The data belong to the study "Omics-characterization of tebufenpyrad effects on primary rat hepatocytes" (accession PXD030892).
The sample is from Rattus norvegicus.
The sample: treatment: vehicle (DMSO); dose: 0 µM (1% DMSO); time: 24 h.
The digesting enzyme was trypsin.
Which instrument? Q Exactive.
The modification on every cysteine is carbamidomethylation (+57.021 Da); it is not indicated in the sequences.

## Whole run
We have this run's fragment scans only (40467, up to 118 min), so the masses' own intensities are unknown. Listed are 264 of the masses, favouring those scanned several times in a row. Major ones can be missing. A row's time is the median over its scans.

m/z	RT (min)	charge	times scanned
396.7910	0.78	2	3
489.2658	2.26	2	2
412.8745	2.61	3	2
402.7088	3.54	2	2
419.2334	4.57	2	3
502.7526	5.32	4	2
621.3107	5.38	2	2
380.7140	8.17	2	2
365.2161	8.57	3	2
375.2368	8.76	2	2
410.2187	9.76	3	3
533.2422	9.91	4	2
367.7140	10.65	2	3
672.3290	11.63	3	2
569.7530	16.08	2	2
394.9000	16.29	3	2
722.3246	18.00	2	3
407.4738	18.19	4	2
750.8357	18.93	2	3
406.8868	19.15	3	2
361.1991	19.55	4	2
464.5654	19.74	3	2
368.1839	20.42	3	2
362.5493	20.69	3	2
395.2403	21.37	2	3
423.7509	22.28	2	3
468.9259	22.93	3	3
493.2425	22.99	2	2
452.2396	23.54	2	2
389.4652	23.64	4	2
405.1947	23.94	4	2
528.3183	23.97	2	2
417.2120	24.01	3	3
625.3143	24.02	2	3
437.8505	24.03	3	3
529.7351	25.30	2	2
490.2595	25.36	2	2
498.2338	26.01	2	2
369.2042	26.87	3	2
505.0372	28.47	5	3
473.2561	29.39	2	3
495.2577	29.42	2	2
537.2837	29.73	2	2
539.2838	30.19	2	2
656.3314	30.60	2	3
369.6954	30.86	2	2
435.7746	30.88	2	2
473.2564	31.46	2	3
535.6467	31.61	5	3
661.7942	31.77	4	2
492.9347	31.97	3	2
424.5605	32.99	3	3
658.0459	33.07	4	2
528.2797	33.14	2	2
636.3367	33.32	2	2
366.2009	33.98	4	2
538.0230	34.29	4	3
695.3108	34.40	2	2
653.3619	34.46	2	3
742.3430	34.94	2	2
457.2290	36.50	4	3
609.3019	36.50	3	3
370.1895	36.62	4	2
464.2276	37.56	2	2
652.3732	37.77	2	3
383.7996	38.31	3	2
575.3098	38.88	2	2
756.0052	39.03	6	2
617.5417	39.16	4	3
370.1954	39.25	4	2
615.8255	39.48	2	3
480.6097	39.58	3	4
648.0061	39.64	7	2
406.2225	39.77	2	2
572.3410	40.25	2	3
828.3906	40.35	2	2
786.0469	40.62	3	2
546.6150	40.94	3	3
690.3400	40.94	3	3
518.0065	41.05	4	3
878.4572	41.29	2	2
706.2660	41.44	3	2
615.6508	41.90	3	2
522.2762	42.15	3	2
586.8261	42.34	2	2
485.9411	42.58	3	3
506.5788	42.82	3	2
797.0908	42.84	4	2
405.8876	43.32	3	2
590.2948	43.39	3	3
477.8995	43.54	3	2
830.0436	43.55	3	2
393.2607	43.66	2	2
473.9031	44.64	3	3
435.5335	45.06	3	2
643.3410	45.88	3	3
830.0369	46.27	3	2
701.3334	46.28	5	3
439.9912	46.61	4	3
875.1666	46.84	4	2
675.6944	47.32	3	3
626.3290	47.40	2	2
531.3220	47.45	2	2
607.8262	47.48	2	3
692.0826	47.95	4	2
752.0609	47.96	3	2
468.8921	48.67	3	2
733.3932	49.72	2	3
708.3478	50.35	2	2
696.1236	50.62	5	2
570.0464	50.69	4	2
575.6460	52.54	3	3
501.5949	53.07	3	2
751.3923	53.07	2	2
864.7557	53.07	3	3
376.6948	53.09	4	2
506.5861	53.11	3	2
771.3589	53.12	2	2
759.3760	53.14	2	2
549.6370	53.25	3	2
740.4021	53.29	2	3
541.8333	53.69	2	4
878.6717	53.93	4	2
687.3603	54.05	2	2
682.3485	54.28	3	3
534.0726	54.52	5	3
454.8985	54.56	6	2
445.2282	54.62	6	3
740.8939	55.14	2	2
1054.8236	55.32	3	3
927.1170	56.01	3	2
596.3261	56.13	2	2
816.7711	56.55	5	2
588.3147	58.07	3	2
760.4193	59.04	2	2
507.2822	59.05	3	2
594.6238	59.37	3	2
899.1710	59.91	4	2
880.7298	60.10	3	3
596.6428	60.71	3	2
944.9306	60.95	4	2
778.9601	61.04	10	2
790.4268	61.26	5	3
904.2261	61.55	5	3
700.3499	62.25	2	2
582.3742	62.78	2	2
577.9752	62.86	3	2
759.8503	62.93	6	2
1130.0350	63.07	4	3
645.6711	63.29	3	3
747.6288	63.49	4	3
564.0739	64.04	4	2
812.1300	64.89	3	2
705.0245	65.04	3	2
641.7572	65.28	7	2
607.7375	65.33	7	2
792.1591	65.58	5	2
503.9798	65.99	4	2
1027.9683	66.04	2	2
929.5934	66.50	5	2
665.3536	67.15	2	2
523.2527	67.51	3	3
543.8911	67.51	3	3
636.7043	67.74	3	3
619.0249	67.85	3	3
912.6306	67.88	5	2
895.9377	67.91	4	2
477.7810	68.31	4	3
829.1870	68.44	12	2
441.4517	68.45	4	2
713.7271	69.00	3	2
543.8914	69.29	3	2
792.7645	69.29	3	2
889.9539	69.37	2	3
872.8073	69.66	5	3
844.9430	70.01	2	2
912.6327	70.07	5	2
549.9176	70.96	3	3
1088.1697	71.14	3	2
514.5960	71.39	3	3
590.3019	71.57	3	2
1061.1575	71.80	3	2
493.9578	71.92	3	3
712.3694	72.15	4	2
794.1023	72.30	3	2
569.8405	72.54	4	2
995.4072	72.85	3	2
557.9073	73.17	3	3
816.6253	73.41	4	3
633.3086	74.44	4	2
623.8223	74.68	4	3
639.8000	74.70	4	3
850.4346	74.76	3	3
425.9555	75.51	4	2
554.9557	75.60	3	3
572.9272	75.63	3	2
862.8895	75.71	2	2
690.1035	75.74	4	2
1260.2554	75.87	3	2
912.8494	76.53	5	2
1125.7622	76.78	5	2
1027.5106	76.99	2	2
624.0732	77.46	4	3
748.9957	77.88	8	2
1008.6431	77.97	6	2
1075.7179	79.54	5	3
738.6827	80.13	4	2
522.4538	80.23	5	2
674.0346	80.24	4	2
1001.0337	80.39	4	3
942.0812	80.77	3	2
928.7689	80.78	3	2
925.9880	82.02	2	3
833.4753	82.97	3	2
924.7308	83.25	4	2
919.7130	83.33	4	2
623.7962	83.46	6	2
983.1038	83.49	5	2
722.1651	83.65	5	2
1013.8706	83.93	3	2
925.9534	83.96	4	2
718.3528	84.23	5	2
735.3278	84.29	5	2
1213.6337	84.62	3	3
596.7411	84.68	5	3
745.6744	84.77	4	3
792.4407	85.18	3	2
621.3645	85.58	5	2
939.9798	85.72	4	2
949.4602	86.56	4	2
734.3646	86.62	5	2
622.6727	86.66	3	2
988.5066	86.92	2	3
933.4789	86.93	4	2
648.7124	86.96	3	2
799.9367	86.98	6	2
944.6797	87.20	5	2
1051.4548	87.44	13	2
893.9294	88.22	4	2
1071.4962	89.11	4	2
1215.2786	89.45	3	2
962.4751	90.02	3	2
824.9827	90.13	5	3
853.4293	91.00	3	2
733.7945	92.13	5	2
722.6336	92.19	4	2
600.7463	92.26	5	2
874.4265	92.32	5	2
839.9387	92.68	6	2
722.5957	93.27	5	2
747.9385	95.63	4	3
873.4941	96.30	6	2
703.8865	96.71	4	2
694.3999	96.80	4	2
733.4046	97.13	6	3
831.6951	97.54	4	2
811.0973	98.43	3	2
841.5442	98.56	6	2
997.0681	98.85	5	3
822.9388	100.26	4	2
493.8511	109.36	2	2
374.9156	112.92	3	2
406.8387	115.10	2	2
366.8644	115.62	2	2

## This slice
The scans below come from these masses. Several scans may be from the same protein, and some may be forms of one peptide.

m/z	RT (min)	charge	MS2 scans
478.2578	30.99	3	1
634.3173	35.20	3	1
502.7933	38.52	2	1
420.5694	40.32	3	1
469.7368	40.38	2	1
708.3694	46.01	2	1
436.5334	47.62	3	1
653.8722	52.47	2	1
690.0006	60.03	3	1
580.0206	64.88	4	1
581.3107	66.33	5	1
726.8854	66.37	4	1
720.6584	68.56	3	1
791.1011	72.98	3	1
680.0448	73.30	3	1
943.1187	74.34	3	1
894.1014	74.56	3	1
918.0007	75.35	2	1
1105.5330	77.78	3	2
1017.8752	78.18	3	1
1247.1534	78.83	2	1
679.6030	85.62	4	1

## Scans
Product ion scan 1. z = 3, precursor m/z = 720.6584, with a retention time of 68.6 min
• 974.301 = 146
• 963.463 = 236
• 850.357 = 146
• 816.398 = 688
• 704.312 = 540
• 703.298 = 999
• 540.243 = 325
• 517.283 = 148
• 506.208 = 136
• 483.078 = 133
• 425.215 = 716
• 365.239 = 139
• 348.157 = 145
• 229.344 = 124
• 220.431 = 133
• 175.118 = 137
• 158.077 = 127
Proposed sequence: DSEQDKFFAEFLYDYSR
Match probability: 0.90
Other candidates: nothing close
Peak annotations:
* 175.118 = y1
* 348.157 = internal-FAE
* 425.215 = y3
* 540.243 = y4
* 703.298 = b6
* 816.398 = y6
* 850.357 = b7
* 963.463 = y7

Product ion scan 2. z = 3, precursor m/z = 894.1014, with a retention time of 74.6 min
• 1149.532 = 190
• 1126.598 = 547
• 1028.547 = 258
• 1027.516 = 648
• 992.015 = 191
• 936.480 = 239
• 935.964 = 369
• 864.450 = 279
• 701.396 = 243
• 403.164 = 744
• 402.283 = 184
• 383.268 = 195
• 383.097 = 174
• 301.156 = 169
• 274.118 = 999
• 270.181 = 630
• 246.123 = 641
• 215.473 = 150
Proposed sequence: SWEMYLGLSWSNVVYYSPDKVR selected as M+1
Match probability: 0.80
Other candidates: SWEMYLGLSWSN[Deamidated]VVYYSPDKVR (0.10)
Peak annotations for the first candidate:
* 246.123 = a2
* 274.118 = b2
* 402.283 = y3
* 403.164 = b3
* 701.396 = y6
* 864.450 = y7
* 992.015 = y17^2
* 1027.516 = y8
* 1126.598 = y9

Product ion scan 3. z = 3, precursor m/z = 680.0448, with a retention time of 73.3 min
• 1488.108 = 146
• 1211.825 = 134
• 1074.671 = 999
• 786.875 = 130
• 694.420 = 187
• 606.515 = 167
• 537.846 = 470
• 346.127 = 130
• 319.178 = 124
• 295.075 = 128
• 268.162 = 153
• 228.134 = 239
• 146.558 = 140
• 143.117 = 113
Proposed sequence: VAGLMEDTFPGLLGLHVLR
Match probability: 0.60
Other candidates: nothing close
Peak annotations:
* 143.117 = a2
* 228.134 = b3
* 346.127 = internal-EDT
* 537.846 = y10^2
* 1074.671 = y10

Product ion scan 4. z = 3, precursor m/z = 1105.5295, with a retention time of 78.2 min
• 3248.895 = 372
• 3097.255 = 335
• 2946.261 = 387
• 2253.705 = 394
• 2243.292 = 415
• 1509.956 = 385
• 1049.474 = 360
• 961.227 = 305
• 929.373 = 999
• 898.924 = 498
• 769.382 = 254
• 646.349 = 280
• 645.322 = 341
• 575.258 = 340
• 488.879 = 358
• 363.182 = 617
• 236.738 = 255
Proposed sequence: VLSFDTLVDNISVDPVTGDLWVGCHPN[Deamidated]GMR
Match probability: 0.60
Other candidates: nothing close
Peak annotations:
* 363.182 = y3
* 575.258 = y5
* 645.322 = b6-H2O
* 898.924 = y16^2
* 929.373 = y8
* 1049.474 = y19^2

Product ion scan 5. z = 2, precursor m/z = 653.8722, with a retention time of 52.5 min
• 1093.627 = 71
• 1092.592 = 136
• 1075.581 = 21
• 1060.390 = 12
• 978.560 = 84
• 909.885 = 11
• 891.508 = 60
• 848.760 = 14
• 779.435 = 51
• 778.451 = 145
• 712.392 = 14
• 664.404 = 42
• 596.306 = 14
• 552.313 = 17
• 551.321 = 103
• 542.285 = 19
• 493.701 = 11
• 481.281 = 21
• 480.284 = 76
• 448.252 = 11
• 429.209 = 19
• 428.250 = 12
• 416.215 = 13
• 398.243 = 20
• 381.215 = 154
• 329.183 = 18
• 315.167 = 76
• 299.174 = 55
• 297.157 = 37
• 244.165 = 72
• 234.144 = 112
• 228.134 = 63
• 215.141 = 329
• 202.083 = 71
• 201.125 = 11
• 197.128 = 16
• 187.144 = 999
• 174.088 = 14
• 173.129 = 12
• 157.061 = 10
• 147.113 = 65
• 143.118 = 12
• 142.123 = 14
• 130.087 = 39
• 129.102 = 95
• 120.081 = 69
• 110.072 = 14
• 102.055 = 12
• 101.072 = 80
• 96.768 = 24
Proposed sequence: TLNSINIAVFSK
Match probability: 0.99
Other candidates: nothing close
Peak annotations:
* 120.081 = Imm-F
* 129.102 = y1-H2O
* 130.087 = y1-NH3
* 147.113 = y1
* 173.129 = internal-SI-CO
* 174.088 = internal-NS-CO
* 187.144 = a2
* 197.128 = b2-H2O
* 201.125 = internal-SI
* 202.083 = internal-NS
* 215.141 = b2
* 228.134 = internal-LN
* 234.144 = y2
* 297.157 = internal-LNS-H2O
* 299.174 = internal-NIA
* 315.167 = internal-LNS
* 329.183 = b3
* 381.215 = y3
* 398.243 = internal-NIAV
* 416.215 = b4
* 428.250 = internal-LNSI
* 429.209 = internal-NSIN
* 480.284 = y4
* 481.281 = y9-NH3^2
* 551.321 = y5
* 664.404 = y6
* 778.451 = y7
* 978.560 = y9
* 1075.581 = y10-NH3
* 1092.592 = y10

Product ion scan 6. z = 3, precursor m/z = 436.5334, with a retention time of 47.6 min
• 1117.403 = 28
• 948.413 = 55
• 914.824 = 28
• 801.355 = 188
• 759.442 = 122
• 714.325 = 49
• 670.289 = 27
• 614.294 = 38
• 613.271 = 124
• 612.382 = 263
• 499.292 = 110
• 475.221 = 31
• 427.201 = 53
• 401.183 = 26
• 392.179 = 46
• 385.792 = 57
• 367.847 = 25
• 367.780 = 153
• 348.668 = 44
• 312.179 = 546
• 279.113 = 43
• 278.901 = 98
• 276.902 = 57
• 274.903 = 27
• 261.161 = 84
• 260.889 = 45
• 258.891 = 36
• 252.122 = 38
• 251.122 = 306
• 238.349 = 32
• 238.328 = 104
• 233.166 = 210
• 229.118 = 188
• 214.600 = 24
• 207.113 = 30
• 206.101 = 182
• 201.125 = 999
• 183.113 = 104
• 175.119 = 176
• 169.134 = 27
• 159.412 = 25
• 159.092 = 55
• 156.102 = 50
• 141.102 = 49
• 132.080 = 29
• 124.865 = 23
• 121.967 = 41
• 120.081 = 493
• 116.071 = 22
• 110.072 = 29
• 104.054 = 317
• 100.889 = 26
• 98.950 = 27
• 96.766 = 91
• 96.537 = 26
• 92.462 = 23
Proposed sequence: DLMFSTWDHR
Match probability: 0.99
Other candidates: nothing close
Peak annotations:
* 104.054 = Imm-M
* 110.072 = Imm-H
* 120.081 = Imm-F
* 159.092 = Imm-W
* 175.119 = y1
* 201.125 = a2
* 229.118 = b2
* 279.113 = internal-MF
* 312.179 = y2
* 348.668 = y5-H2O^2
* 392.179 = y6-H2O^2
* 401.183 = y6^2
* 427.201 = y3
* 613.271 = y4
* 714.325 = y5
* 801.355 = y6
* 948.413 = y7

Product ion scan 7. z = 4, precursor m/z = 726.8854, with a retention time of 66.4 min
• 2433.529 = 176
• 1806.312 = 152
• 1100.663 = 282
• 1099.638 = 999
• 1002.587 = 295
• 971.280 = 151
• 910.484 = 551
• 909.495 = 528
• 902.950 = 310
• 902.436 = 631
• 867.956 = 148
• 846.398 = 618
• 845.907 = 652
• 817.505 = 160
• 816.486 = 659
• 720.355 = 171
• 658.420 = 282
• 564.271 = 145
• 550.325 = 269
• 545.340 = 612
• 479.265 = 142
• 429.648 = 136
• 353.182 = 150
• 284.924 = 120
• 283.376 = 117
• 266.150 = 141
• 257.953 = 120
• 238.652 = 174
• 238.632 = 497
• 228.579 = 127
Proposed sequence: RPCFEHLKADTTYALPSVSALVSALR selected as M+2
Match probability: 0.60
Other candidates: nothing close
Peak annotations:
* 545.340 = y5
* 550.325 = y11^2
* 564.271 = b14^3
* 658.420 = y6
* 816.486 = y8
* 845.907 = b14^2
* 902.436 = b15^2
* 909.495 = y18-NH3^2
* 1002.587 = y10
* 1099.638 = y11

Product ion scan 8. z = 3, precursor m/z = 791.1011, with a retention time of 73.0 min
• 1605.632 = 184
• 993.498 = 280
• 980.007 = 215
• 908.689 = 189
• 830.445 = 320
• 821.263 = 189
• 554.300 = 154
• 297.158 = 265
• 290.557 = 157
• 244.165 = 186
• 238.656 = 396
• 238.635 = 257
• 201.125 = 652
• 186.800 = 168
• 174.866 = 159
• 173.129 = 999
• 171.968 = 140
Proposed sequence: SLEPQALLGLQNLYYLHLER selected as M+1
Match probability: 0.60
Other candidates: nothing close
Peak annotations:
* 173.129 = a2
* 201.125 = b2
* 297.158 = internal-PQA
* 554.300 = y4
* 830.445 = y6
* 993.498 = y7

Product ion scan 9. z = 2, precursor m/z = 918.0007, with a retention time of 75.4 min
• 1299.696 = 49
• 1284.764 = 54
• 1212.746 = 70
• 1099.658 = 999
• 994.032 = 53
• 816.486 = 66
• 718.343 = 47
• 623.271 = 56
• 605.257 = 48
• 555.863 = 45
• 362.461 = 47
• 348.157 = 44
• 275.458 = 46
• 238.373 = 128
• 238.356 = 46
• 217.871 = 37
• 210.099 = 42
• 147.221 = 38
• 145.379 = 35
Proposed sequence: ADTTYALPSVSALVSALR
Match probability: 0.60
Other candidates: nothing close
Peak annotations:
* 605.257 = b6-H2O
* 623.271 = b6
* 718.343 = b7-H2O
* 816.486 = y8
* 1099.658 = y11
* 1212.746 = y12

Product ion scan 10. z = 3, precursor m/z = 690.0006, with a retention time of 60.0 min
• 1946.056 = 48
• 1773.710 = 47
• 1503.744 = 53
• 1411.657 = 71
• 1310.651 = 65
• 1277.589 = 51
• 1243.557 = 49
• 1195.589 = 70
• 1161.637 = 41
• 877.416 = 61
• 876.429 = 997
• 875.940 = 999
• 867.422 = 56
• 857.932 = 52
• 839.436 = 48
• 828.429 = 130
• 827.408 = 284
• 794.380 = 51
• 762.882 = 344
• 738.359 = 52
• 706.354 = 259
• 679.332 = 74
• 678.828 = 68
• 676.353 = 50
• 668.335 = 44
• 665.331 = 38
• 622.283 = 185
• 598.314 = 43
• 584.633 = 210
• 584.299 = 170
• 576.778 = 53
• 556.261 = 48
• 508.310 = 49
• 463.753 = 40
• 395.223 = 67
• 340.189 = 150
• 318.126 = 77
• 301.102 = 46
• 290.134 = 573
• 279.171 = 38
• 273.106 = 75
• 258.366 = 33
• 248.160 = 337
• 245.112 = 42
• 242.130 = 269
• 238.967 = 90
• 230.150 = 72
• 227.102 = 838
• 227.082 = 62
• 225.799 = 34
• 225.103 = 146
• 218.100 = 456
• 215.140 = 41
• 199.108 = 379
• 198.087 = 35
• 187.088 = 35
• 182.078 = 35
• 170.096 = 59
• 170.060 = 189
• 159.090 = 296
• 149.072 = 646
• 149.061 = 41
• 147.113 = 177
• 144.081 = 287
Proposed sequence: WMPEITDEERLCLFTK
Match probability: 0.99
Other candidates: nothing close
Peak annotations:
* 147.113 = y1
* 159.090 = Imm-W
* 230.150 = y2-H2O
* 248.160 = y2
* 290.134 = a2
* 318.126 = b2
* 395.223 = y3
* 508.310 = y4
* 556.261 = internal-PEITD
* 598.314 = y9^2
* 668.335 = y5
* 706.354 = y11^2
* 762.882 = y12^2
* 827.408 = y13^2
* 867.422 = y14-NH3^2
* 875.940 = y14^2
* 1310.651 = y10

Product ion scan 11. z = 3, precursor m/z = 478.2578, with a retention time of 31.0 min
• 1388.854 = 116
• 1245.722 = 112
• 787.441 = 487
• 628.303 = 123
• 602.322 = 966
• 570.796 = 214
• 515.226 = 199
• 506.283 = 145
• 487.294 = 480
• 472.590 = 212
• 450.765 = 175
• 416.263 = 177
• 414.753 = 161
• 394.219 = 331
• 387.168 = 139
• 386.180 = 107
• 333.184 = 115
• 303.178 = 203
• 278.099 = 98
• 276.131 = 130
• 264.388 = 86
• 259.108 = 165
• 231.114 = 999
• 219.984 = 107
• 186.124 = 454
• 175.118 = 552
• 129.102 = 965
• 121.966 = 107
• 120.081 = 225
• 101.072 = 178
Proposed sequence: QFQELGKDALQR
Match probability: 0.99
Other candidates: nothing close
Peak annotations:
* 101.072 = a1
* 120.081 = Imm-F
* 175.118 = y1
* 186.124 = internal-GK
* 259.108 = b2-NH3
* 276.131 = b2
* 303.178 = y2
* 386.180 = b3-H2O
* 387.168 = b3-NH3
* 394.219 = y7^2
* 416.263 = y3
* 450.765 = y8^2
* 472.590 = p-NH3^3
* 487.294 = y4
* 506.283 = y9-H2O^2
* 515.226 = b4-H2O
* 570.796 = y10-NH3^2
* 602.322 = y5
* 628.303 = b5-H2O
* 787.441 = y7

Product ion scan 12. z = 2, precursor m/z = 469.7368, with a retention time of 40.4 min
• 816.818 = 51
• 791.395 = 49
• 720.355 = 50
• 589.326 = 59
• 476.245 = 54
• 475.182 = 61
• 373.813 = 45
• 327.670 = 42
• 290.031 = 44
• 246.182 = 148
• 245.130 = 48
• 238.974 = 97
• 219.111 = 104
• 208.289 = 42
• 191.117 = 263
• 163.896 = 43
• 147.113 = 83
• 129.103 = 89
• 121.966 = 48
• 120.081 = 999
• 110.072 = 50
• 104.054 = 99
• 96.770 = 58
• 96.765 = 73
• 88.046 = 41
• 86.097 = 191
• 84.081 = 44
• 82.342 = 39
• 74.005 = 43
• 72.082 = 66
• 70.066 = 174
Proposed sequence: FAMLDDVK
Match probability: 0.99
Other candidates: nothing close
Peak annotations:
* 72.082 = Imm-V
* 84.081 = Imm-K-NH3
* 86.097 = Imm-L/I
* 104.054 = Imm-M
* 120.081 = Imm-F
* 129.103 = y1-H2O
* 147.113 = y1
* 191.117 = a2
* 219.111 = b2
* 245.130 = internal-ML
* 246.182 = y2
* 475.182 = internal-MLDD
* 476.245 = y4
* 589.326 = y5
* 720.355 = y6
* 791.395 = y7

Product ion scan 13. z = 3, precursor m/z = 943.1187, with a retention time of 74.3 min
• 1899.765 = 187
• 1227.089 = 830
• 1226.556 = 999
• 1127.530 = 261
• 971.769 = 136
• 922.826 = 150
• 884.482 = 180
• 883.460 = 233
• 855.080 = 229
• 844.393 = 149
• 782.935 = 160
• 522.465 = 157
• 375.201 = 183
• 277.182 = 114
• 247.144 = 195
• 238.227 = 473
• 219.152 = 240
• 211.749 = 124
Proposed sequence: none found

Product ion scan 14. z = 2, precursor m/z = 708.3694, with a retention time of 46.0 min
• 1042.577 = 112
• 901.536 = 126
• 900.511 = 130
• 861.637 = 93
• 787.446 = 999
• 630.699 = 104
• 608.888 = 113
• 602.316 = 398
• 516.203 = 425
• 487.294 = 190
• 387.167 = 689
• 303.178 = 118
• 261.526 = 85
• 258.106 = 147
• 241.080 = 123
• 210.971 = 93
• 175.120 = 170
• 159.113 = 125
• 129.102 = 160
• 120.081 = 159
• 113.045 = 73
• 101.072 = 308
Against scan 11, this peptide measures about 17.03 Da lighter. Shared peaks include that scan's y1, y2, y4, y5 and y7.
Proposed sequence: [Gln->pyro-Glu]-QFQELGKDALQR
Match probability: 0.99
Other candidates: nothing close
Peak annotations:
* 101.072 = Imm-Q
* 120.081 = Imm-F
* 175.120 = y1
* 258.106 = internal-QE
* 303.178 = y2
* 387.167 = b3
* 487.294 = y4
* 516.203 = b4
* 602.316 = y5
* 787.446 = y7
* 900.511 = y8

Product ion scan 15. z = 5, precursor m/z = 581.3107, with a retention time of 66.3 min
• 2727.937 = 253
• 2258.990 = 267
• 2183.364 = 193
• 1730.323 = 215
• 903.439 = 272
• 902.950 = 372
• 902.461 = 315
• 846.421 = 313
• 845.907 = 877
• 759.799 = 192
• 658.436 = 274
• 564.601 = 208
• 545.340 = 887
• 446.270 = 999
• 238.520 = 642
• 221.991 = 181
Proposed sequence: RPCFEHLKADTTYALPSVSALVSALR
Match probability: 0.60
Other candidates: nothing close
Peak annotations:
* 446.270 = y4
* 545.340 = y5
* 658.436 = y6
* 845.907 = b14^2
* 902.461 = b15^2

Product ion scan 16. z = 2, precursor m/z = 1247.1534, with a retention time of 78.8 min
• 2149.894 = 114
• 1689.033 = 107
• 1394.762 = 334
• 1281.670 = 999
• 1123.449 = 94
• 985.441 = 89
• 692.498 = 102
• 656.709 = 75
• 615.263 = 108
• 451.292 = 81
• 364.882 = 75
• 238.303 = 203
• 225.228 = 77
Proposed sequence: GIEAGAEDLEILPNGLTFFSTGLK selected as M+1
Match probability: 0.60
Other candidates: nothing close
Peak annotations:
* 985.441 = b10
* 1281.670 = y12
* 1394.762 = y13

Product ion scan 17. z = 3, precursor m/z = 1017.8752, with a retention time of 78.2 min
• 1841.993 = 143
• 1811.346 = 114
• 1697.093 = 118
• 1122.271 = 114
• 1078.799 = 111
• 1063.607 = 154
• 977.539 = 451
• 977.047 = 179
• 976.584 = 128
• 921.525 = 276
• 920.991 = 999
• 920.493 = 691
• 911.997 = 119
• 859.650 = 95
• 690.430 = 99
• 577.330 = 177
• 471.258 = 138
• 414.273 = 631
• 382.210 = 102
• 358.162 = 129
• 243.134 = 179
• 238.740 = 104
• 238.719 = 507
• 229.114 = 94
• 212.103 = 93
Proposed sequence: GIEAGAEDLEILPNGLTFFSTGLKYPGIK selected as M+1
Match probability: 0.50
Other candidates: GIEAGAEDLEILPN[Deamidated]GLTFFSTGLKYPGIK (0.05)
Peak annotations for the first candidate:
* 358.162 = internal-EDL
* 382.210 = internal-LPNG
* 414.273 = y4
* 577.330 = y5
* 911.997 = y17-NH3^2
* 920.493 = y17^2
* 920.991 = y17^2 isotope
* 976.584 = y9
* 977.047 = y18^2
* 1063.607 = y10

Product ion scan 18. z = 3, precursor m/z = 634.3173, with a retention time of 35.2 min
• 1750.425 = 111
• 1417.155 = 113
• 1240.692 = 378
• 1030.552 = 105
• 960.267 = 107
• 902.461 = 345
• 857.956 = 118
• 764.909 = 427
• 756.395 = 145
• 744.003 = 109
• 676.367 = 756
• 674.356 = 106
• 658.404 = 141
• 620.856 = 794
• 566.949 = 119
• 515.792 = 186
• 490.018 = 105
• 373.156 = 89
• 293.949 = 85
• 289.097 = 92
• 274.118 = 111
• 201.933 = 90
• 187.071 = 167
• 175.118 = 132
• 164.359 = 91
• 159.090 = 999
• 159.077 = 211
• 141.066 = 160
Proposed sequence: ADWCQPLKEDLQNKR
Match probability: 0.99
Other candidates: nothing close
Peak annotations:
* 159.077 = a2
* 159.090 = Imm-W
* 175.118 = y1
* 187.071 = b2
* 289.097 = internal-CQ
* 373.156 = b3
* 515.792 = y8^2
* 620.856 = y10^2
* 658.404 = y5
* 676.367 = y11-NH3^2
* 756.395 = y6-NH3
* 764.909 = y12^2
* 902.461 = y7
* 1030.552 = y8
* 1240.692 = y10

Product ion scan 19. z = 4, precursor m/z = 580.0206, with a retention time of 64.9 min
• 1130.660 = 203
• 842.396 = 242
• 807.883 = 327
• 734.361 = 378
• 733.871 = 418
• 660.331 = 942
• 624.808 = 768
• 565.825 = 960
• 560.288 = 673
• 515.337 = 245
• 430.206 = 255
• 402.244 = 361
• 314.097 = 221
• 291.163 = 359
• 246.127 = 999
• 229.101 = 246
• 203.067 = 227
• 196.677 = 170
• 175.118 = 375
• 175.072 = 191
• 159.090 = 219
Proposed sequence: DSEQDKFFAEFLYDYSRR selected as M+1
Match probability: 0.99
Other candidates: nothing close
Peak annotations:
* 175.072 = a2
* 175.118 = y1
* 203.067 = b2
* 291.163 = y4^2
* 314.097 = b3-H2O
* 430.206 = y6^2
* 560.288 = y8^2
* 624.808 = y9^2
* 660.331 = y10^2
* 733.871 = y11^2
* 734.361 = y17^3
* 842.396 = y6-NH3

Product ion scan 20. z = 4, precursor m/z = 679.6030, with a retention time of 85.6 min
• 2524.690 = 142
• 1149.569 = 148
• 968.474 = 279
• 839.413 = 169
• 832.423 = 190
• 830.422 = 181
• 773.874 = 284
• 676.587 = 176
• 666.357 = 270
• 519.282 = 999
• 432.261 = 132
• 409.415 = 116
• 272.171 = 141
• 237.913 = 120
Proposed sequence: AFWLDISHNHLETLAEGLFSSLGR selected as M+2
Match probability: 0.60
Other candidates: nothing close
Peak annotations:
* 432.261 = y4
* 519.282 = y5
* 666.357 = y6
* 773.874 = b13-H2O^2
* 830.422 = b14-H2O^2
* 832.423 = y22^3
* 839.413 = b14^2

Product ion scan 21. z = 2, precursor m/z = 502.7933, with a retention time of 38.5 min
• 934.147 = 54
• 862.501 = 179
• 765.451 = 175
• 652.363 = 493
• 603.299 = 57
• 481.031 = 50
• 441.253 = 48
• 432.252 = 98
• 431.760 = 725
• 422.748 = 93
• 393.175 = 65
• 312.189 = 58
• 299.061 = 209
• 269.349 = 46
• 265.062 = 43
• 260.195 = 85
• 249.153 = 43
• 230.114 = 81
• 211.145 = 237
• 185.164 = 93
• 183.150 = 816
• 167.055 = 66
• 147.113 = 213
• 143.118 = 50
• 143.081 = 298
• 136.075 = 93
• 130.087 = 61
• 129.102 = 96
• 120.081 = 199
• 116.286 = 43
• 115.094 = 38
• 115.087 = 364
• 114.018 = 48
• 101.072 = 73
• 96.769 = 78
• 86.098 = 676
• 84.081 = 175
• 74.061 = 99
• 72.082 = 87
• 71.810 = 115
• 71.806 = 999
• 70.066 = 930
Proposed sequence: AAPITQYLK
Match probability: 0.99
Other candidates: nothing close
Peak annotations:
* 70.066 = Imm-P
* 74.061 = Imm-T
* 84.081 = Imm-K-NH3
* 86.098 = Imm-L/I
* 101.072 = Imm-Q
* 115.087 = a2
* 129.102 = y1-H2O
* 130.087 = y1-NH3
* 136.075 = Imm-Y
* 143.081 = b2
* 147.113 = y1
* 183.150 = internal-PI-CO
* 211.145 = internal-PI
* 230.114 = internal-TQ
* 260.195 = y2
* 312.189 = internal-PIT
* 393.175 = internal-TQY
* 422.748 = y7-H2O^2
* 431.760 = y7^2
* 652.363 = y5
* 765.451 = y6
* 862.501 = y7

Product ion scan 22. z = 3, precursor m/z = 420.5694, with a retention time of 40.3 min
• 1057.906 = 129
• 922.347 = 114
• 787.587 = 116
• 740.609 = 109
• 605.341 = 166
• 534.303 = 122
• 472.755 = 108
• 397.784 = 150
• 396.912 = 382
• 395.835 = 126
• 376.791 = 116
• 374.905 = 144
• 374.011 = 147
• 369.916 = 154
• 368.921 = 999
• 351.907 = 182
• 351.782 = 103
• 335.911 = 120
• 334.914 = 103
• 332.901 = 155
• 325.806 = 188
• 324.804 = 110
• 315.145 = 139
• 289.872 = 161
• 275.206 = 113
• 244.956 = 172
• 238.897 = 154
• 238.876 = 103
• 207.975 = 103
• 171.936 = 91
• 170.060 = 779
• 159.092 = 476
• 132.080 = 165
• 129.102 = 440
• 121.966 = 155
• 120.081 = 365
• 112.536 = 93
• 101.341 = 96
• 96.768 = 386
Proposed sequence: WQINIACVKK
Match probability: 0.85
Other candidates: nothing close
Peak annotations:
* 129.102 = y1-H2O
* 159.092 = Imm-W
* 275.206 = y2
* 315.145 = b2
* 534.303 = y4
* 605.341 = y5

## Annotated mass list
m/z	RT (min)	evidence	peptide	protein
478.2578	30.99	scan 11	QFQELGKDALQR	Afm
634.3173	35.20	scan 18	ADWCQPLKEDLQNKR	Afm
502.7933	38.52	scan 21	AAPITQYLK	Afm
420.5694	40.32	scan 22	WQINIACVKK	C4bpa
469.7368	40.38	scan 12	FAMLDDVK	Angptl3
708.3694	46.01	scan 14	[Gln->pyro-Glu]-QFQELGKDALQR	Afm
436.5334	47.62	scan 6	DLMFSTWDHR	Angptl3
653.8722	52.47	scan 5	TLNSINIAVFSK	Afm
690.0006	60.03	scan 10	WMPEITDEERLCLFTK	Afm
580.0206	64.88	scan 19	DSEQDKFFAEFLYDYSRR selected as M+1	Afm
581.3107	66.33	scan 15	RPCFEHLKADTTYALPSVSALVSALR (uncertain)	Afm, if the peptide is right
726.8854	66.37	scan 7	RPCFEHLKADTTYALPSVSALVSALR selected as M+2 (uncertain)	Afm, if the peptide is right
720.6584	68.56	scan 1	DSEQDKFFAEFLYDYSR	Afm
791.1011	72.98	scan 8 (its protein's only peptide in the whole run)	SLEPQALLGLQNLYYLHLER selected as M+1 (uncertain)	Igfals, if the peptide is right (rests on one peptide)
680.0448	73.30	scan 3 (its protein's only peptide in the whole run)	VAGLMEDTFPGLLGLHVLR (uncertain)	Igfals, if the peptide is right (rests on one peptide)
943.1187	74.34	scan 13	unassigned	-
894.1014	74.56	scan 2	SWEMYLGLSWSNVVYYSPDKVR selected as M+1 (uncertain)	Pon1
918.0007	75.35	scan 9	ADTTYALPSVSALVSALR (uncertain)	Afm, if the peptide is right
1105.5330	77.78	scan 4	VLSFDTLVDNISVDPVTGDLWVGCHPN[Deamidated]GMR (uncertain)	Pon1, if the peptide is right
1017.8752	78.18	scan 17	GIEAGAEDLEILPNGLTFFSTGLKYPGIK selected as M+1 (uncertain)	Pon1, if the peptide is right
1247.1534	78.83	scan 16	GIEAGAEDLEILPNGLTFFSTGLK selected as M+1 (uncertain)	Pon1, if the peptide is right
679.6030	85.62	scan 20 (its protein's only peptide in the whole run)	AFWLDISHNHLETLAEGLFSSLGR selected as M+2 (uncertain)	Igfals, if the peptide is right (rests on one peptide)

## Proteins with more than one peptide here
- Scans 1, 5, 10, 11, 14, 18, 19 and 21: 7 peptides of Afamin (Afm, P36953). These scans cover residues 206-214, 234-245, 344-361, 418-429, 533-547 and 557-572 of its 608 residues. Scans 7, 9 and 15 may belong here too.
- Scans 6 and 12: 2 peptides of Angiopoietin-related protein 3 (Angptl3, F7FHP0). These scans cover residues 37-44 and 378-387 of its 455 residues.